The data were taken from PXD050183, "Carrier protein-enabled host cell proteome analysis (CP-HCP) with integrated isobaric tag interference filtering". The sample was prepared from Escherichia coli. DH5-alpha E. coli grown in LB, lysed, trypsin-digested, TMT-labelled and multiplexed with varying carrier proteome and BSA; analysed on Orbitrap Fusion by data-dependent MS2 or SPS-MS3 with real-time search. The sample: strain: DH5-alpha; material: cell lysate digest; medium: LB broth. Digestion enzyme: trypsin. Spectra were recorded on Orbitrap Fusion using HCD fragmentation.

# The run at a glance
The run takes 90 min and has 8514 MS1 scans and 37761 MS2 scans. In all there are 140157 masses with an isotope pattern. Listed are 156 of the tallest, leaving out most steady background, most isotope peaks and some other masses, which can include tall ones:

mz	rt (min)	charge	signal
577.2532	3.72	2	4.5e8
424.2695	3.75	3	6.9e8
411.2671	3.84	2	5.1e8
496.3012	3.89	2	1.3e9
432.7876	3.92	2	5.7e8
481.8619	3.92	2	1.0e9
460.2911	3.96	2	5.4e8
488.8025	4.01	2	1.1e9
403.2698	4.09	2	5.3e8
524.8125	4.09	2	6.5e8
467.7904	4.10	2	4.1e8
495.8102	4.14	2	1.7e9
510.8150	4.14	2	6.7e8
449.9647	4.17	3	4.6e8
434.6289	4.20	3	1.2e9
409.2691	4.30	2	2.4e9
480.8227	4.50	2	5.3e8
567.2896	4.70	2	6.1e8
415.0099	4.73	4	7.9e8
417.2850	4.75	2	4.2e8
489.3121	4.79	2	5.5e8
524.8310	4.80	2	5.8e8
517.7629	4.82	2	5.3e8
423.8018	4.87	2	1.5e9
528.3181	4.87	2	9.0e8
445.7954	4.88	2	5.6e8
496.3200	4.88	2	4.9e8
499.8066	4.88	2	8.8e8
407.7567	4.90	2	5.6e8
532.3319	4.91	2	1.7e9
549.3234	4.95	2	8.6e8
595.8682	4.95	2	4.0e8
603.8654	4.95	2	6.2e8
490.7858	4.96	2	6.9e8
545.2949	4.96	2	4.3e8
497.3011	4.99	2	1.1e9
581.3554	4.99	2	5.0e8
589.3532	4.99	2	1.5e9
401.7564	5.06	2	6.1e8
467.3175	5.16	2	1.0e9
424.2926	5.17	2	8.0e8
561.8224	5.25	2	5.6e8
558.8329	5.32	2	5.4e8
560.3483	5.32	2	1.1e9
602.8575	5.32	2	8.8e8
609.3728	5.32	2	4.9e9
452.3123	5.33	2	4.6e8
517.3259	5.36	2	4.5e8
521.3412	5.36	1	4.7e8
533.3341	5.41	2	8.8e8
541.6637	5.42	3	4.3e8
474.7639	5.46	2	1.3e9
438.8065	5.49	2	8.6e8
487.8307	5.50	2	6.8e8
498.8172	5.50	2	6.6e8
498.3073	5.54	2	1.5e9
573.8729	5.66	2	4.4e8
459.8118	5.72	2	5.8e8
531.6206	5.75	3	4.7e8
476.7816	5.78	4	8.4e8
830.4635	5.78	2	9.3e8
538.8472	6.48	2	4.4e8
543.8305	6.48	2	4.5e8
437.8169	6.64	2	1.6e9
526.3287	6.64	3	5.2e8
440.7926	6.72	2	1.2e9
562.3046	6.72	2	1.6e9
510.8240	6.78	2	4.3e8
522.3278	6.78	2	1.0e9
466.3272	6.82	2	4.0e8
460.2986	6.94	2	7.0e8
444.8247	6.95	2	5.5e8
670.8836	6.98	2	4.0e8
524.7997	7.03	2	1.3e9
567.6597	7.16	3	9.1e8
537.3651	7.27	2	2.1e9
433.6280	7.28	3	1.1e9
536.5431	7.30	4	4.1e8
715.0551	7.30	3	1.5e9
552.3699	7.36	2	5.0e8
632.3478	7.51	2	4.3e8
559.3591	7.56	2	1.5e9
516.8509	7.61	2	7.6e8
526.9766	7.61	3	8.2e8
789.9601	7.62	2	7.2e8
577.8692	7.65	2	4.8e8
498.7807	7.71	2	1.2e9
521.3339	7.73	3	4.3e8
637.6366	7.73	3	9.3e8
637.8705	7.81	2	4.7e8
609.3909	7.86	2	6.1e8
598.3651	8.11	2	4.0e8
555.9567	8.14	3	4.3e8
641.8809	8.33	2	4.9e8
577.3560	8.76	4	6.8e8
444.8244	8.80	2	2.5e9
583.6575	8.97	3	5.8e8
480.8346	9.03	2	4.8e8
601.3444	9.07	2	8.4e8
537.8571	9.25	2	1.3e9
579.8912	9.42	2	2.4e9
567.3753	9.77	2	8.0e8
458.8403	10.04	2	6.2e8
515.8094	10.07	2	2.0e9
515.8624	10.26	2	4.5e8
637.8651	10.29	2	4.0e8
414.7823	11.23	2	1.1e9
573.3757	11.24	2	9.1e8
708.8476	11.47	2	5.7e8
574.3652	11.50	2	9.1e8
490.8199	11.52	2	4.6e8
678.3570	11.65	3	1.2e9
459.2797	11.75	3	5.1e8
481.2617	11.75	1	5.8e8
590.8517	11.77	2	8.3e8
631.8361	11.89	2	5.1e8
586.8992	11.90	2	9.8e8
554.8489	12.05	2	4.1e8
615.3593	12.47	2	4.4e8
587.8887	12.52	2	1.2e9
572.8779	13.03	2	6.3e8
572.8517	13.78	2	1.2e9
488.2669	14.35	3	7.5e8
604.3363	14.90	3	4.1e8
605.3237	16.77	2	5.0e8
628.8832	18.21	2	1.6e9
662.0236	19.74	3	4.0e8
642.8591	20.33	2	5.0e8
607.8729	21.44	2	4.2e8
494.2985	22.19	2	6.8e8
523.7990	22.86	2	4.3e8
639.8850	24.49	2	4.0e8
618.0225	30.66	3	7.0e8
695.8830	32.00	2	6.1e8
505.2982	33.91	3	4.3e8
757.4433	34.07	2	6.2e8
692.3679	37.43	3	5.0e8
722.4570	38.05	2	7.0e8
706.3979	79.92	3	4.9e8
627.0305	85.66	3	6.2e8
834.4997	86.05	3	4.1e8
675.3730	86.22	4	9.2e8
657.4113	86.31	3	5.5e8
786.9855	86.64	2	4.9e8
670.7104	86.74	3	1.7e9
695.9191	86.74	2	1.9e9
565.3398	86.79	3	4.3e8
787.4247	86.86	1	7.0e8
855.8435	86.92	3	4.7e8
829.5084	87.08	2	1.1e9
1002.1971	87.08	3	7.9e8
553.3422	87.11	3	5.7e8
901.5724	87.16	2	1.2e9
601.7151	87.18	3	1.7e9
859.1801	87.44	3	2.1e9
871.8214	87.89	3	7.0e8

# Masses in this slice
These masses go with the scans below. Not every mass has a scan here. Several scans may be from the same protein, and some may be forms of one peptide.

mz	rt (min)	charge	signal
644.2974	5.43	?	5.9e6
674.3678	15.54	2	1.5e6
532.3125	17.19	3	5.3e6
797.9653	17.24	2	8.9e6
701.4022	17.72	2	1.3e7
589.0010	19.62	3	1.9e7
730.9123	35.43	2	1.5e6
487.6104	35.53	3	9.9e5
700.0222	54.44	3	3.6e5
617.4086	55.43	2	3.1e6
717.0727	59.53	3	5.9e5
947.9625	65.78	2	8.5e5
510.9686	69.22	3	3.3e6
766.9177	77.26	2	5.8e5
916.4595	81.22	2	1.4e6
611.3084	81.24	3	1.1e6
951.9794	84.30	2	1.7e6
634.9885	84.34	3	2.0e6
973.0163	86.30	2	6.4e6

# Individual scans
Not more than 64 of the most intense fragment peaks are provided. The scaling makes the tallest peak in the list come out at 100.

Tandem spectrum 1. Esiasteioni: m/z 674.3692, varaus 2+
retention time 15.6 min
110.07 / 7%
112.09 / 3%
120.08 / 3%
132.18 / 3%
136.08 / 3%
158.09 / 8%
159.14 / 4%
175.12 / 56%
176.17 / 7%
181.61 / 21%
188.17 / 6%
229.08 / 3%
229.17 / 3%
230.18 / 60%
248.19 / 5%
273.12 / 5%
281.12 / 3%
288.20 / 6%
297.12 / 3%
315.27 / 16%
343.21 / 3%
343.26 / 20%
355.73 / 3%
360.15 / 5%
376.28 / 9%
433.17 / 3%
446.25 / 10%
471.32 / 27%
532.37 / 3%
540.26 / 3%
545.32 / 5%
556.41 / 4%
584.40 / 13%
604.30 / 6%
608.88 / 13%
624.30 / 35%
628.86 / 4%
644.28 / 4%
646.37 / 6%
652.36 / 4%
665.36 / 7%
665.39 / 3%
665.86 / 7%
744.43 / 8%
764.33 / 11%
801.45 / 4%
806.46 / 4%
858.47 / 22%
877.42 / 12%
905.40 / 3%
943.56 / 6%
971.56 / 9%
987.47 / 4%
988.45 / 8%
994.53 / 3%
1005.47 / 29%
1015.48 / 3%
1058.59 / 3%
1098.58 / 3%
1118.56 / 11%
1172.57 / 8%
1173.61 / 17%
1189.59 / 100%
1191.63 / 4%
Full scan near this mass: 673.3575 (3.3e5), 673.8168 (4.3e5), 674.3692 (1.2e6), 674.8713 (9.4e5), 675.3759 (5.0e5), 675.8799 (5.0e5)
Assignment: [TMT6plex]-IQIC[Carbamidomethyl]GGLSDR
Posterior probability: 99%
Protein: Elongation factor 4 (lepA, P60787)
Ions assigned:
175.12  y1 +R
604.30  y6
764.33  y7 +C[Carbamidomethyl]
877.42  y8 +I
1005.47  y9 +Q
343.26  b1 +[TMT6plex]-I
471.32  b2 +Q
584.40  b3 +I
744.43  b4 +C[Carbamidomethyl]
801.45  b5 +G
858.47  b6 +G
971.56  b7 +L
1058.59  b8 +S
1173.61  b9 +D
158.09  y1-NH3
273.12  y2-NH3
360.15  y3-NH3
987.47  y9-H2O
988.45  y9-NH3
315.27  a1
556.41  a3
943.56  a7
665.36  parent-H2O^2
665.86  parent-NH3^2
112.09  Imm-R-NH3

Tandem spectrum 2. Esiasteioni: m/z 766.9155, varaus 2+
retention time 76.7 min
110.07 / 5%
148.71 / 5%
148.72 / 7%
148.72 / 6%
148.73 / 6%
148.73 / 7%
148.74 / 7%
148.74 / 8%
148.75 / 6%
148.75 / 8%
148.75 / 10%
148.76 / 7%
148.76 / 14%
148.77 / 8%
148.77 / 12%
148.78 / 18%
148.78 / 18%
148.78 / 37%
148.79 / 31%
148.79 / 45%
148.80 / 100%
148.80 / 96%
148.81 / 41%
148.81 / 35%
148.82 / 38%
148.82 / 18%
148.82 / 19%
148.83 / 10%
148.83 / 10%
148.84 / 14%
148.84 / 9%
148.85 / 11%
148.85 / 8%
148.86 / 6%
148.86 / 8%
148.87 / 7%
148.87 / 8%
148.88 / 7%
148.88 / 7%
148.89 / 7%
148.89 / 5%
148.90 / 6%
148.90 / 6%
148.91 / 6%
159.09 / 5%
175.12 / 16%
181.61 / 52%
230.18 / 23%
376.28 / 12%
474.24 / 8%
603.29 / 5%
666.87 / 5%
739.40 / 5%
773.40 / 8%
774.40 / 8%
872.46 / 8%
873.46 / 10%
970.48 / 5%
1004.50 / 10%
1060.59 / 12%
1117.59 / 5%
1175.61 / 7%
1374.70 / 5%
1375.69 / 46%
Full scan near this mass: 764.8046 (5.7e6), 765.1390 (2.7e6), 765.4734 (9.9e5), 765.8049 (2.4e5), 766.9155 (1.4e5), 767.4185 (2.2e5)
Assignment: none found

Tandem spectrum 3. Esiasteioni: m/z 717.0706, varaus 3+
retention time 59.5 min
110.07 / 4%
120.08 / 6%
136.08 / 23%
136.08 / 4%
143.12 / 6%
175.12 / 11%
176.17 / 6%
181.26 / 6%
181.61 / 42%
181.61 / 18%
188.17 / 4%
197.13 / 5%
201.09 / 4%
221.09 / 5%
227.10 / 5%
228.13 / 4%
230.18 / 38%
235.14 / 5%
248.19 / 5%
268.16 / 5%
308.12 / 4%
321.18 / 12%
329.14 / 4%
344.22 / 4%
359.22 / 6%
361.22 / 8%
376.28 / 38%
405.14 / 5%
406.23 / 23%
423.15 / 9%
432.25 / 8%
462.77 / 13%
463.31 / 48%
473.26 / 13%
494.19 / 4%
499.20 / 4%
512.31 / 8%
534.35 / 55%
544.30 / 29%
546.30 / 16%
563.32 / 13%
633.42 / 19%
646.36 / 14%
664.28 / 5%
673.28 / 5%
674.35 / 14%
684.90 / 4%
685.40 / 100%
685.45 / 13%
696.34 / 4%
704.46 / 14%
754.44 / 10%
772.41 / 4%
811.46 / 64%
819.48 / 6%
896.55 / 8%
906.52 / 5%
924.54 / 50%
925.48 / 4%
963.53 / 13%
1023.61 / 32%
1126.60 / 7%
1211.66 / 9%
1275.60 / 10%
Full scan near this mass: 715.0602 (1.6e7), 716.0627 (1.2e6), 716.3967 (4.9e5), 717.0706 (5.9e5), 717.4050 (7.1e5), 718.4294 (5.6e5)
Assignment: [TMT6plex]-NEAPLGIVYGSDAVASK[TMT6plex]
Posterior probability: 99%
Protein: Molybdate-binding protein ModA (modA, P37329)
Ions assigned:
376.28  y1 +K[TMT6plex]
463.31  y2 +S
534.35  y3 +A
633.42  y4 +V
704.46  y5 +A
819.48  y6 +D
906.52  y7 +S
963.53  y8 +G
1126.60  y9 +Y
344.22  b1 +[TMT6plex]-N
473.26  b2 +E
544.30  b3 +A
754.44  b5 +PL
811.46  b6 +G
924.54  b7 +I
1023.61  b8 +V
896.55  a7
201.09  internal EA
221.09  internal YG
136.08  Imm-Y

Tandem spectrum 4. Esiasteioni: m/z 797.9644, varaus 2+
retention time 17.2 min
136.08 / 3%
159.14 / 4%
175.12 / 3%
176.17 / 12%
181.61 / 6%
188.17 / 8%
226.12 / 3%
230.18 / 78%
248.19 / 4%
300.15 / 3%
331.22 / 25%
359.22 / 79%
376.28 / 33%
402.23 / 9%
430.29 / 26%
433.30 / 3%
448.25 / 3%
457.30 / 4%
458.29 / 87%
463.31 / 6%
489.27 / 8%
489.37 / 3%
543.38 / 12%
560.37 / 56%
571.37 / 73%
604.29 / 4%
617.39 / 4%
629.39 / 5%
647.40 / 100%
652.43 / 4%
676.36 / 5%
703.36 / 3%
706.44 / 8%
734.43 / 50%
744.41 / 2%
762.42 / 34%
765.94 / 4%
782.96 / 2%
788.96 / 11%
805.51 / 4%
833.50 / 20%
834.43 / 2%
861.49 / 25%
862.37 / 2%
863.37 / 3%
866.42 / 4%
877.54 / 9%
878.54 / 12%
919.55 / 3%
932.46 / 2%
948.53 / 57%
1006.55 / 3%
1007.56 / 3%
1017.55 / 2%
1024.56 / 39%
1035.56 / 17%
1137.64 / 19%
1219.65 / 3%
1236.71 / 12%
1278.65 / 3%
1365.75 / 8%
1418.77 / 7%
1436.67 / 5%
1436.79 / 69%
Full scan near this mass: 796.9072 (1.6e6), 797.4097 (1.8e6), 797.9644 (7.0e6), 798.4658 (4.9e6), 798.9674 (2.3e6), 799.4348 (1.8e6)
Assignment: [TMT6plex]-EVIYVDSPSK[TMT6plex]
Posterior probability: 99%
Protein: Elongation factor 4 (lepA, P60787)
Ions assigned:
376.28  y1 +K[TMT6plex]
463.31  y2 +S
560.37  y3 +P
647.40  y4 +S
762.42  y5 +D
861.49  y6 +V
1024.56  y7 +Y
1137.64  y8 +I
1236.71  y9 +V
359.22  b1 +[TMT6plex]-E
458.29  b2 +V
571.37  b3 +I
734.43  b4 +Y
833.50  b5 +V
948.53  b6 +D
1035.56  b7 +S
1219.65  b9 +PS
629.39  y4-H2O
744.41  y5-H2O
1006.55  y7-H2O
1017.55  b7-H2O
331.22  a1
430.29  a2
543.38  a3
706.44  a4
805.51  a5
788.96  parent-H2O^2
136.08  Imm-Y

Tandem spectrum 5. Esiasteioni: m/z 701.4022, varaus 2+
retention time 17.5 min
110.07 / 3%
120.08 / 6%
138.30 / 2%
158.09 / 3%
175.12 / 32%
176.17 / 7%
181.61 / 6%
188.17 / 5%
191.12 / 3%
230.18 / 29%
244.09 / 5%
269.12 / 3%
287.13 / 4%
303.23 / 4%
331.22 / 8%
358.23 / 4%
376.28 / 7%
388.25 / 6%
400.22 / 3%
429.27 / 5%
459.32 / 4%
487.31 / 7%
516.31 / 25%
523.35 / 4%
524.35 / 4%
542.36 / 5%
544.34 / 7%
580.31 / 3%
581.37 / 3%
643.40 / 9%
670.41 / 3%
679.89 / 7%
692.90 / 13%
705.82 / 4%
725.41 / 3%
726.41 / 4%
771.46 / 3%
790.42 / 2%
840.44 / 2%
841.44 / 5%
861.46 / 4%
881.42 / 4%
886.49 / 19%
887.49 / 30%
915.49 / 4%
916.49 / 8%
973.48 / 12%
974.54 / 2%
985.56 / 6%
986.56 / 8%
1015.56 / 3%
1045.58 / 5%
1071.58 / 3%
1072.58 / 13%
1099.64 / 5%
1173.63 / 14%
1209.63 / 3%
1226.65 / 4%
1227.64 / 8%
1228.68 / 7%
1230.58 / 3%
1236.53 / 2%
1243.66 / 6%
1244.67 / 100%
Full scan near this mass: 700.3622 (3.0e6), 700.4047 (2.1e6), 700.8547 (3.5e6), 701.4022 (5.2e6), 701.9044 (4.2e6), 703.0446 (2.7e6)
Assignment: [TMT6plex]-TGVGVQDVLER
Posterior probability: 99%
Protein: Elongation factor 4 (lepA, P60787)
Ions assigned:
175.12  y1 +R
516.31  y4 +VLE
915.49  y8
1071.58  y10 +GV
331.22  b1 +[TMT6plex]-T
388.25  b2 +G
487.31  b3 +V
544.34  b4 +G
643.40  b5 +V
771.46  b6 +Q
886.49  b7 +D
985.56  b8 +V
158.09  y1-NH3
287.13  y2-NH3
400.22  y3-NH3
841.44  y7-NH3
303.23  a1
459.32  a3
692.90  parent-NH3^2

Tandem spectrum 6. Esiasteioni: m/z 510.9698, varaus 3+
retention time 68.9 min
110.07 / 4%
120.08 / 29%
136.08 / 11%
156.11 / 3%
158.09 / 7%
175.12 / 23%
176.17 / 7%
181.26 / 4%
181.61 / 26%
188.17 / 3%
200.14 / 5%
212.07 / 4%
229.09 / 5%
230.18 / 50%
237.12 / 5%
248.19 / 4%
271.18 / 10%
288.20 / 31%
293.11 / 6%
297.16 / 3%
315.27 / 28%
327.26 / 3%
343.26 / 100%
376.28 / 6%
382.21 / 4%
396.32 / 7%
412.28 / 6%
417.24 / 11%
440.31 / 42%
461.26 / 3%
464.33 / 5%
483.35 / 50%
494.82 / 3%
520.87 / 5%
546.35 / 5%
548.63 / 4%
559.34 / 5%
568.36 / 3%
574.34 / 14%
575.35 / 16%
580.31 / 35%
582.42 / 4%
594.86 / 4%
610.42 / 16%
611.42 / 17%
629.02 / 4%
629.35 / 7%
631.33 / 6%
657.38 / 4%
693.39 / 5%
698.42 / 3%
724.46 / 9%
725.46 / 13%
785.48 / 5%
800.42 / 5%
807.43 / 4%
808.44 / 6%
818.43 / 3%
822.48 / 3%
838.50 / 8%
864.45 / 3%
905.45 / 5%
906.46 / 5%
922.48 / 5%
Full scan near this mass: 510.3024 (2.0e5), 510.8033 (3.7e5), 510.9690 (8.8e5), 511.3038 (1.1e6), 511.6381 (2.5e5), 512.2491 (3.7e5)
Assignment: [TMT6plex]-LPAVNNIYELR
Posterior probability: 99%
Protein: Elongation factor 4 (lepA, P60787)
Ions assigned:
175.12  y1 +R
288.20  y2 +L
417.24  y3 +E
580.31  y4 +Y
693.39  y5 +I
807.43  y6 +N
343.26  b1 +[TMT6plex]-L
440.31  b2 +P
610.42  b4 +AV
724.46  b5 +N
838.50  b6 +N
158.09  y1-NH3
271.18  y2-NH3
315.27  a1
483.35  a3
229.09  internal NN
293.11  internal YE
382.21  internal PAVN
136.08  Imm-Y

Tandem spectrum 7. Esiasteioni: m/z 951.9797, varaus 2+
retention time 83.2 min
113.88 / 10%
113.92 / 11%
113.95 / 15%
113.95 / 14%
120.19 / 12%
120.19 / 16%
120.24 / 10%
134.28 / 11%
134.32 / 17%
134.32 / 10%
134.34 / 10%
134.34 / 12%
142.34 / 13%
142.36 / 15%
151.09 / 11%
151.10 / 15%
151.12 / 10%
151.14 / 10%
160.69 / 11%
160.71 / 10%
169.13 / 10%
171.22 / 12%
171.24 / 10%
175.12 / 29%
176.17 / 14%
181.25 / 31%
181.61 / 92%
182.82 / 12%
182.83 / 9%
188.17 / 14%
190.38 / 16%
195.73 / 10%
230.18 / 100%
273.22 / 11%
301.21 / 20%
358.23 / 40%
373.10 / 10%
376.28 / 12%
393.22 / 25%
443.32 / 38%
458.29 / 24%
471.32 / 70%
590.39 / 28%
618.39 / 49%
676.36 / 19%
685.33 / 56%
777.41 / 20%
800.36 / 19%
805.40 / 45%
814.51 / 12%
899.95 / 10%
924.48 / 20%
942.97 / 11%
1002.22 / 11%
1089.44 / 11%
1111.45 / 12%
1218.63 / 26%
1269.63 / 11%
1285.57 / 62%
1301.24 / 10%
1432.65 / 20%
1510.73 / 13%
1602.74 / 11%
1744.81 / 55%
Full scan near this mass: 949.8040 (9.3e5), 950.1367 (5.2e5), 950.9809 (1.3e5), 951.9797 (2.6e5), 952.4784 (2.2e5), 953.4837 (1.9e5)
Assignment: [TMT6plex]-AGLFPVSSDDYEAFR
Posterior probability: 99%
Protein: Elongation factor 4 (lepA, P60787)
Ions assigned:
175.12  y1 +R
393.22  y3 +AF
685.33  y5 +YE
800.36  y6 +D
1089.44  y9 +SSD
1285.57  y11 +PV
1432.65  y12 +F
1602.74  y14 +GL
301.21  b1 +[TMT6plex]-A
358.23  b2 +G
471.32  b3 +L
618.39  b4 +F
814.51  b6 +PV
1218.63  b10
1510.73  b12 +YE
443.32  a3
590.39  a4
942.97  parent-H2O^2

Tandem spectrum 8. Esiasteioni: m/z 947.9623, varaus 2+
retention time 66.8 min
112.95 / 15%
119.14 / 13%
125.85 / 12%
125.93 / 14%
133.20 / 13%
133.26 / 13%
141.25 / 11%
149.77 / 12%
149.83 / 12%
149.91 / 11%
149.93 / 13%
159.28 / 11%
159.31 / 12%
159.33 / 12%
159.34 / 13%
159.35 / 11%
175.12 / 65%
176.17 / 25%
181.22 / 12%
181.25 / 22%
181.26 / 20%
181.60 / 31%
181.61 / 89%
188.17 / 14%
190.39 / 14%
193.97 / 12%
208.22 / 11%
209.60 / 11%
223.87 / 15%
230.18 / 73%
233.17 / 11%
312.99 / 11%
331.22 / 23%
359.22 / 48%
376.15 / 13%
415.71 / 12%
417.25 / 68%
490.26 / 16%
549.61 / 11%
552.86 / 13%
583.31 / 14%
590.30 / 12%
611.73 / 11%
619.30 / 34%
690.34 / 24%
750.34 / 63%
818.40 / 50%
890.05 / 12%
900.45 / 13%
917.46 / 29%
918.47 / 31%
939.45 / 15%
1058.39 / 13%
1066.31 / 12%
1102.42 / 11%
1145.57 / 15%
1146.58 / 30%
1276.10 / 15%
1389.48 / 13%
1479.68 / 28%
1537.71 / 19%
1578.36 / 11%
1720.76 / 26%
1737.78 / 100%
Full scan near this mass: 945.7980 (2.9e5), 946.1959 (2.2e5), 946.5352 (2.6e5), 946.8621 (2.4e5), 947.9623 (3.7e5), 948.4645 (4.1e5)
Assignment: [TMT6plex]-EMEAQVLDSMDLER
Posterior probability: 99%
Protein: Elongation factor 4 (lepA, P60787)
Ions assigned:
175.12  y1 +R
417.25  y3 +LE
750.34  y6 +SMD
359.22  b1 +[TMT6plex]-E
490.26  b2 +M
619.30  b3 +E
690.34  b4 +A
818.40  b5 +Q
917.46  b6 +V
1145.57  b8 +LD
1720.76  b13
900.45  b6-NH3
331.22  a1
939.45  parent-NH3^2
918.47  b6+i

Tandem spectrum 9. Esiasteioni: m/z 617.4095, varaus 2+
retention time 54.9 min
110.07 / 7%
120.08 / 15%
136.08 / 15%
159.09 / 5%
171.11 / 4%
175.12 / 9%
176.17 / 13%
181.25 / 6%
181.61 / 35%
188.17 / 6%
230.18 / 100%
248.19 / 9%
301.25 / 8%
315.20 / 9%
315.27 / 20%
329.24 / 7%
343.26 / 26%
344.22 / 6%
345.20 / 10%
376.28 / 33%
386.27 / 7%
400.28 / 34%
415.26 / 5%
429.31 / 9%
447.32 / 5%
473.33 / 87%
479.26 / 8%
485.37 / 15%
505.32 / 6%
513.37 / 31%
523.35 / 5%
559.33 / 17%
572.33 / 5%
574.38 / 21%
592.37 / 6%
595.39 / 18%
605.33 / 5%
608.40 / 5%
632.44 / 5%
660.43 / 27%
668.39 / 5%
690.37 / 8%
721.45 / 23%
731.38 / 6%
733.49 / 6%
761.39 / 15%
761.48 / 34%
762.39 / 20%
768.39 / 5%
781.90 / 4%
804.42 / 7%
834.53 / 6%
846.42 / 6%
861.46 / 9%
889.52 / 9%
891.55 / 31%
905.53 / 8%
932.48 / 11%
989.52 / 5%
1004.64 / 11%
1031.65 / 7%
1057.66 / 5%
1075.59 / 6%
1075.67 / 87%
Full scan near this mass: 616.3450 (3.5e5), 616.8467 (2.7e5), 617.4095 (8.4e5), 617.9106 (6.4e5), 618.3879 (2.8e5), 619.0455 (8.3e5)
Assignment: [TMT6plex]-LGIFTPK[TMT6plex]
Posterior probability: 99%
Protein: Elongation factor 4 (lepA, P60787)
Ions assigned:
376.28  y1 +K[TMT6plex]
473.33  y2 +P
574.38  y3 +T
721.45  y4 +F
834.53  y5 +I
891.55  y6 +G
343.26  b1 +[TMT6plex]-L
400.28  b2 +G
513.37  b3 +I
660.43  b4 +F
761.48  b5 +T
315.27  a1
485.37  a3
632.44  a4
733.49  a5
608.40  parent-H2O^2
171.11  internal GI
120.08  Imm-F

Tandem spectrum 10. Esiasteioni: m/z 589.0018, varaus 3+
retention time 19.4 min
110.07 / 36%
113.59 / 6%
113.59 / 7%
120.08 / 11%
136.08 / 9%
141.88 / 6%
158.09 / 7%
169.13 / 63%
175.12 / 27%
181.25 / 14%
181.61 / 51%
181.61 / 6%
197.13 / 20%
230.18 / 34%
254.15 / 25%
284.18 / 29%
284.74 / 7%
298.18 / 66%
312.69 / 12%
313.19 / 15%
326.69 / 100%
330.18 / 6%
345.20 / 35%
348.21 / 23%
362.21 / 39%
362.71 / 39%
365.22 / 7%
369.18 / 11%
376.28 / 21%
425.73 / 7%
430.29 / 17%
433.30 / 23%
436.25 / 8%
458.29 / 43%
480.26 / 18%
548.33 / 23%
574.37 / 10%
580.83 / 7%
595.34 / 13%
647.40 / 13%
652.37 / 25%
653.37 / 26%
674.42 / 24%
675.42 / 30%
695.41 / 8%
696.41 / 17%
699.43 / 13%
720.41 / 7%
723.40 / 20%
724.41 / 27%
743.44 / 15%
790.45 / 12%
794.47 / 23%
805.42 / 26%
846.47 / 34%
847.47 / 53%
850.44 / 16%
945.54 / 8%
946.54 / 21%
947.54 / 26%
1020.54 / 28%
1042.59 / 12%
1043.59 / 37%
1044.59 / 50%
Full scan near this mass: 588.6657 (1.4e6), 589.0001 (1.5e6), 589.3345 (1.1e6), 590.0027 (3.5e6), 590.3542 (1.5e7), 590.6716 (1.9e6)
Assignment: [TMT6plex]-DIHGAPVGDTLTLAR
Posterior probability: 99%
Protein: Elongation factor 4 (lepA, P60787)
Ions assigned:
175.12  y1 +R
674.42  y6
846.47  y8 +GD
945.54  y9 +V
1042.59  y10 +P
345.20  b1 +[TMT6plex]-D
458.29  b2 +I
595.34  b3 +H
298.18  b3^2
652.37  b4 +G
326.69  b4^2
723.40  b5 +A
362.21  b5^2
653.37  b11^2
158.09  y1-NH3
430.29  a2
695.41  a5
254.15  internal PVG
110.07  Imm-H

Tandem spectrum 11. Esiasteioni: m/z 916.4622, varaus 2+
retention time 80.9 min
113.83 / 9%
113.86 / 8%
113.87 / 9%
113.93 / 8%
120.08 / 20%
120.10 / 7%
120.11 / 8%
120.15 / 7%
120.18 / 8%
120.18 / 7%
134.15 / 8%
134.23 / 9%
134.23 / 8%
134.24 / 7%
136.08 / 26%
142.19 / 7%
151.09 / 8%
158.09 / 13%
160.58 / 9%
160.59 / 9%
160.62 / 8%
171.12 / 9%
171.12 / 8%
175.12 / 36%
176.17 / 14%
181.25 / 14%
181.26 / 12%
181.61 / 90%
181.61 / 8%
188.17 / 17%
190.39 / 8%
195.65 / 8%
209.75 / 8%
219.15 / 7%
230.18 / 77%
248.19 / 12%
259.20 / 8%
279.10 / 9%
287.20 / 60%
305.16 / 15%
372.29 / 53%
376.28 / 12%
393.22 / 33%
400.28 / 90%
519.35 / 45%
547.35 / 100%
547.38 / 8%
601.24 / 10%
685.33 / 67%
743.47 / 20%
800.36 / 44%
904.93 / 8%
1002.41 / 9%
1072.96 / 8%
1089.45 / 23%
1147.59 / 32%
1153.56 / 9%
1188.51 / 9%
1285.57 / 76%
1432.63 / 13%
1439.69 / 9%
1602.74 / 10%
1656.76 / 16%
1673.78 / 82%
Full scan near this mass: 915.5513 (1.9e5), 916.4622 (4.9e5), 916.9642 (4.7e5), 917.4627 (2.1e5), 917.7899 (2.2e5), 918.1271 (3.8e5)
Compared with scan 7, the neutral mass is about 71.03 Da lighter. Recurring here: scan 7's y1, y3, y5, y6, y9, y11 and y12. Shifted by that mass: that scan's b3 to 400.28 (b2 here), b4 to 547.35 (b3 here), b6 to 743.47 (b5 here), b10 to 1147.59 (b9 here), b12 to 1439.69 (b11 here).
Assignment: [TMT6plex]-GLFPVSSDDYEAFR
Posterior probability: 99%
Protein: Elongation factor 4 (lepA, P60787)
Ions assigned:
175.12  y1 +R
393.22  y3 +AF
685.33  y5 +YE
800.36  y6 +D
1002.41  y8 +SD
1089.45  y9 +S
1188.51  y10 +V
1285.57  y11 +P
1432.63  y12 +F
400.28  b2 +[TMT6plex]-GL
547.35  b3 +F
743.47  b5 +PV
1147.59  b9
1439.69  b11 +YE
158.09  y1-NH3
305.16  y2-NH3
372.29  a2
519.35  a3
279.10  internal DY
601.24  internal PVSSDD
120.08  Imm-F
136.08  Imm-Y

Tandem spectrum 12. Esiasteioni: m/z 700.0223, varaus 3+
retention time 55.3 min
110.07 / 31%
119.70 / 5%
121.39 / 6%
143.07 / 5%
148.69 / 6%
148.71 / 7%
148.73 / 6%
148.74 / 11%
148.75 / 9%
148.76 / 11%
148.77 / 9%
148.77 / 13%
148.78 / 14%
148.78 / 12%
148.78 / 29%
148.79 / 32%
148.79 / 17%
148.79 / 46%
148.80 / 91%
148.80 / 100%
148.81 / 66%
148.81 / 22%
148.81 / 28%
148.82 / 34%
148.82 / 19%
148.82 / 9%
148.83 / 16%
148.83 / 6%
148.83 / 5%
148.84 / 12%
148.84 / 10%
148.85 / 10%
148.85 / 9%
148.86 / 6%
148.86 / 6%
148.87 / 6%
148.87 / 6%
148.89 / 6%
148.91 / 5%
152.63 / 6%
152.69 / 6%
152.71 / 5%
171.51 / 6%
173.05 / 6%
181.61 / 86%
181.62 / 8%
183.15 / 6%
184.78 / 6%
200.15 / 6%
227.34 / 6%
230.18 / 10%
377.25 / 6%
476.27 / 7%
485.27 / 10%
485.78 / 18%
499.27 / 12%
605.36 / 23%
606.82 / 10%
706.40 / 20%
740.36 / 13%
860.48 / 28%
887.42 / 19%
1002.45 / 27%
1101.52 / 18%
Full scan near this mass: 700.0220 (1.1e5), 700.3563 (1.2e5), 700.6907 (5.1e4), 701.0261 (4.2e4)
Assignment: [TMT6plex]-FIDTPGHVDFSYEVSR
Posterior probability: 99%
Protein: Elongation factor 4 (lepA, P60787)
Ions assigned:
740.36  y6
887.42  y7 +F
1002.45  y8 +D
1101.52  y9 +V
377.25  b1 +[TMT6plex]-F
605.36  b3 +ID
706.40  b4 +T
860.48  b6 +PG
499.27  b7^2 +H
110.07  Imm-H

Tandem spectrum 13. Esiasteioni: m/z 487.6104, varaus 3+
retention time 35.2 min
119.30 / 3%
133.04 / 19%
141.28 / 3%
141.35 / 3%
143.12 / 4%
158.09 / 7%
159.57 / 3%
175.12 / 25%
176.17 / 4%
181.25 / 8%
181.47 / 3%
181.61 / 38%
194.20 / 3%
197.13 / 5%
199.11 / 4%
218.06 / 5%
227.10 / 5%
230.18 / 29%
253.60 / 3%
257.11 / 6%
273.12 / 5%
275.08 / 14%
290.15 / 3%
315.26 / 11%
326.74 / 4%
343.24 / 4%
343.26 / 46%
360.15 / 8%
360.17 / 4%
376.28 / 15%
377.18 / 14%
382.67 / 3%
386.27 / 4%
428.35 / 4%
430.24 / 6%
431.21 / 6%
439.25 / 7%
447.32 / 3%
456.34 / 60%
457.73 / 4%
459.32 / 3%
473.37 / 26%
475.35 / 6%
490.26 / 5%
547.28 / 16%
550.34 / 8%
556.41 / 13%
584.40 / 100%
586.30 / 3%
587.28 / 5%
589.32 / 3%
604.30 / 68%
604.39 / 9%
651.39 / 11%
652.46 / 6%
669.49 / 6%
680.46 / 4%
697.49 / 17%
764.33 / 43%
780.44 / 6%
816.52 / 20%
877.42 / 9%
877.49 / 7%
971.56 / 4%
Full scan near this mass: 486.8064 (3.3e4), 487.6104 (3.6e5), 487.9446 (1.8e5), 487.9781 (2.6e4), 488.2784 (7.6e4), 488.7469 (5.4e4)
Relative to scan 1, the neutral mass is about 113.09 Da heavier. Shared peaks include that scan's y1, y6, y7 and y8. Moved by the same mass: that scan's b2 to 584.40 (b3 here), b3 to 697.49 (b4 here), b6 to 971.56 (b7 here).
Assignment: [TMT6plex]-IIQIC[Carbamidomethyl]GGLSDR
Posterior probability: 99%
Protein: Elongation factor 4 (lepA, P60787)
Ions assigned:
175.12  y1 +R
290.15  y2 +D
377.18  y3 +S
490.26  y4 +L
547.28  y5 +G
604.30  y6 +G
764.33  y7 +C[Carbamidomethyl]
382.67  y7^2
877.42  y8 +I
584.40  b3 +[TMT6plex]-IIQ
697.49  b4 +I
971.56  b7 +C[Carbamidomethyl]GG
158.09  y1-NH3
273.12  y2-NH3
360.15  y3-NH3
586.30  y6-H2O
587.28  y6-NH3
680.46  b4-NH3
556.41  a3
218.06  internal C[Carbamidomethyl]G
275.08  internal C[Carbamidomethyl]GG
133.04  Imm-C(cam)

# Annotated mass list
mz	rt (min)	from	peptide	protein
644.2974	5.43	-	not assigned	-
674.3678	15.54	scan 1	[TMT6plex]-IQIC[Carbamidomethyl]GGLSDR	lepA
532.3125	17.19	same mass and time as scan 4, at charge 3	[TMT6plex]-EVIYVDSPSK[TMT6plex]	lepA
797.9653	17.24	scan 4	[TMT6plex]-EVIYVDSPSK[TMT6plex]	lepA
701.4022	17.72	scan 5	[TMT6plex]-TGVGVQDVLER	lepA
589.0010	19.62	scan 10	[TMT6plex]-DIHGAPVGDTLTLAR	lepA
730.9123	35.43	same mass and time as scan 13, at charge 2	[TMT6plex]-IIQIC[Carbamidomethyl]GGLSDR	lepA
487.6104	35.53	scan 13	[TMT6plex]-IIQIC[Carbamidomethyl]GGLSDR	lepA
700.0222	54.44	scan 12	[TMT6plex]-FIDTPGHVDFSYEVSR	lepA
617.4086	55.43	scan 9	[TMT6plex]-LGIFTPK[TMT6plex]	lepA
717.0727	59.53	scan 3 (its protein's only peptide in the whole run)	[TMT6plex]-NEAPLGIVYGSDAVASK[TMT6plex]	modA (rests on one peptide)
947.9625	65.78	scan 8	[TMT6plex]-EMEAQVLDSMDLER	lepA
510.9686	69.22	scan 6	[TMT6plex]-LPAVNNIYELR	lepA
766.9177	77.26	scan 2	not assigned	-
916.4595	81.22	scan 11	[TMT6plex]-GLFPVSSDDYEAFR	lepA
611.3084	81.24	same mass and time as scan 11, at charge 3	[TMT6plex]-GLFPVSSDDYEAFR	lepA
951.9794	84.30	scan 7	[TMT6plex]-AGLFPVSSDDYEAFR	lepA
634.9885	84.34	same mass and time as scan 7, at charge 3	[TMT6plex]-AGLFPVSSDDYEAFR	lepA
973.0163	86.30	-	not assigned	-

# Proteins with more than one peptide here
- Scans 1, 4, 5, 6, 7, 8, 9, 10, 11, 12 and 13: 11 peptides of Elongation factor 4 (lepA, P60787). These scans cover residues 24-48, 75-90, 165-175, 237-243, 264-278, 297-311 and 380-400 of its 599 residues.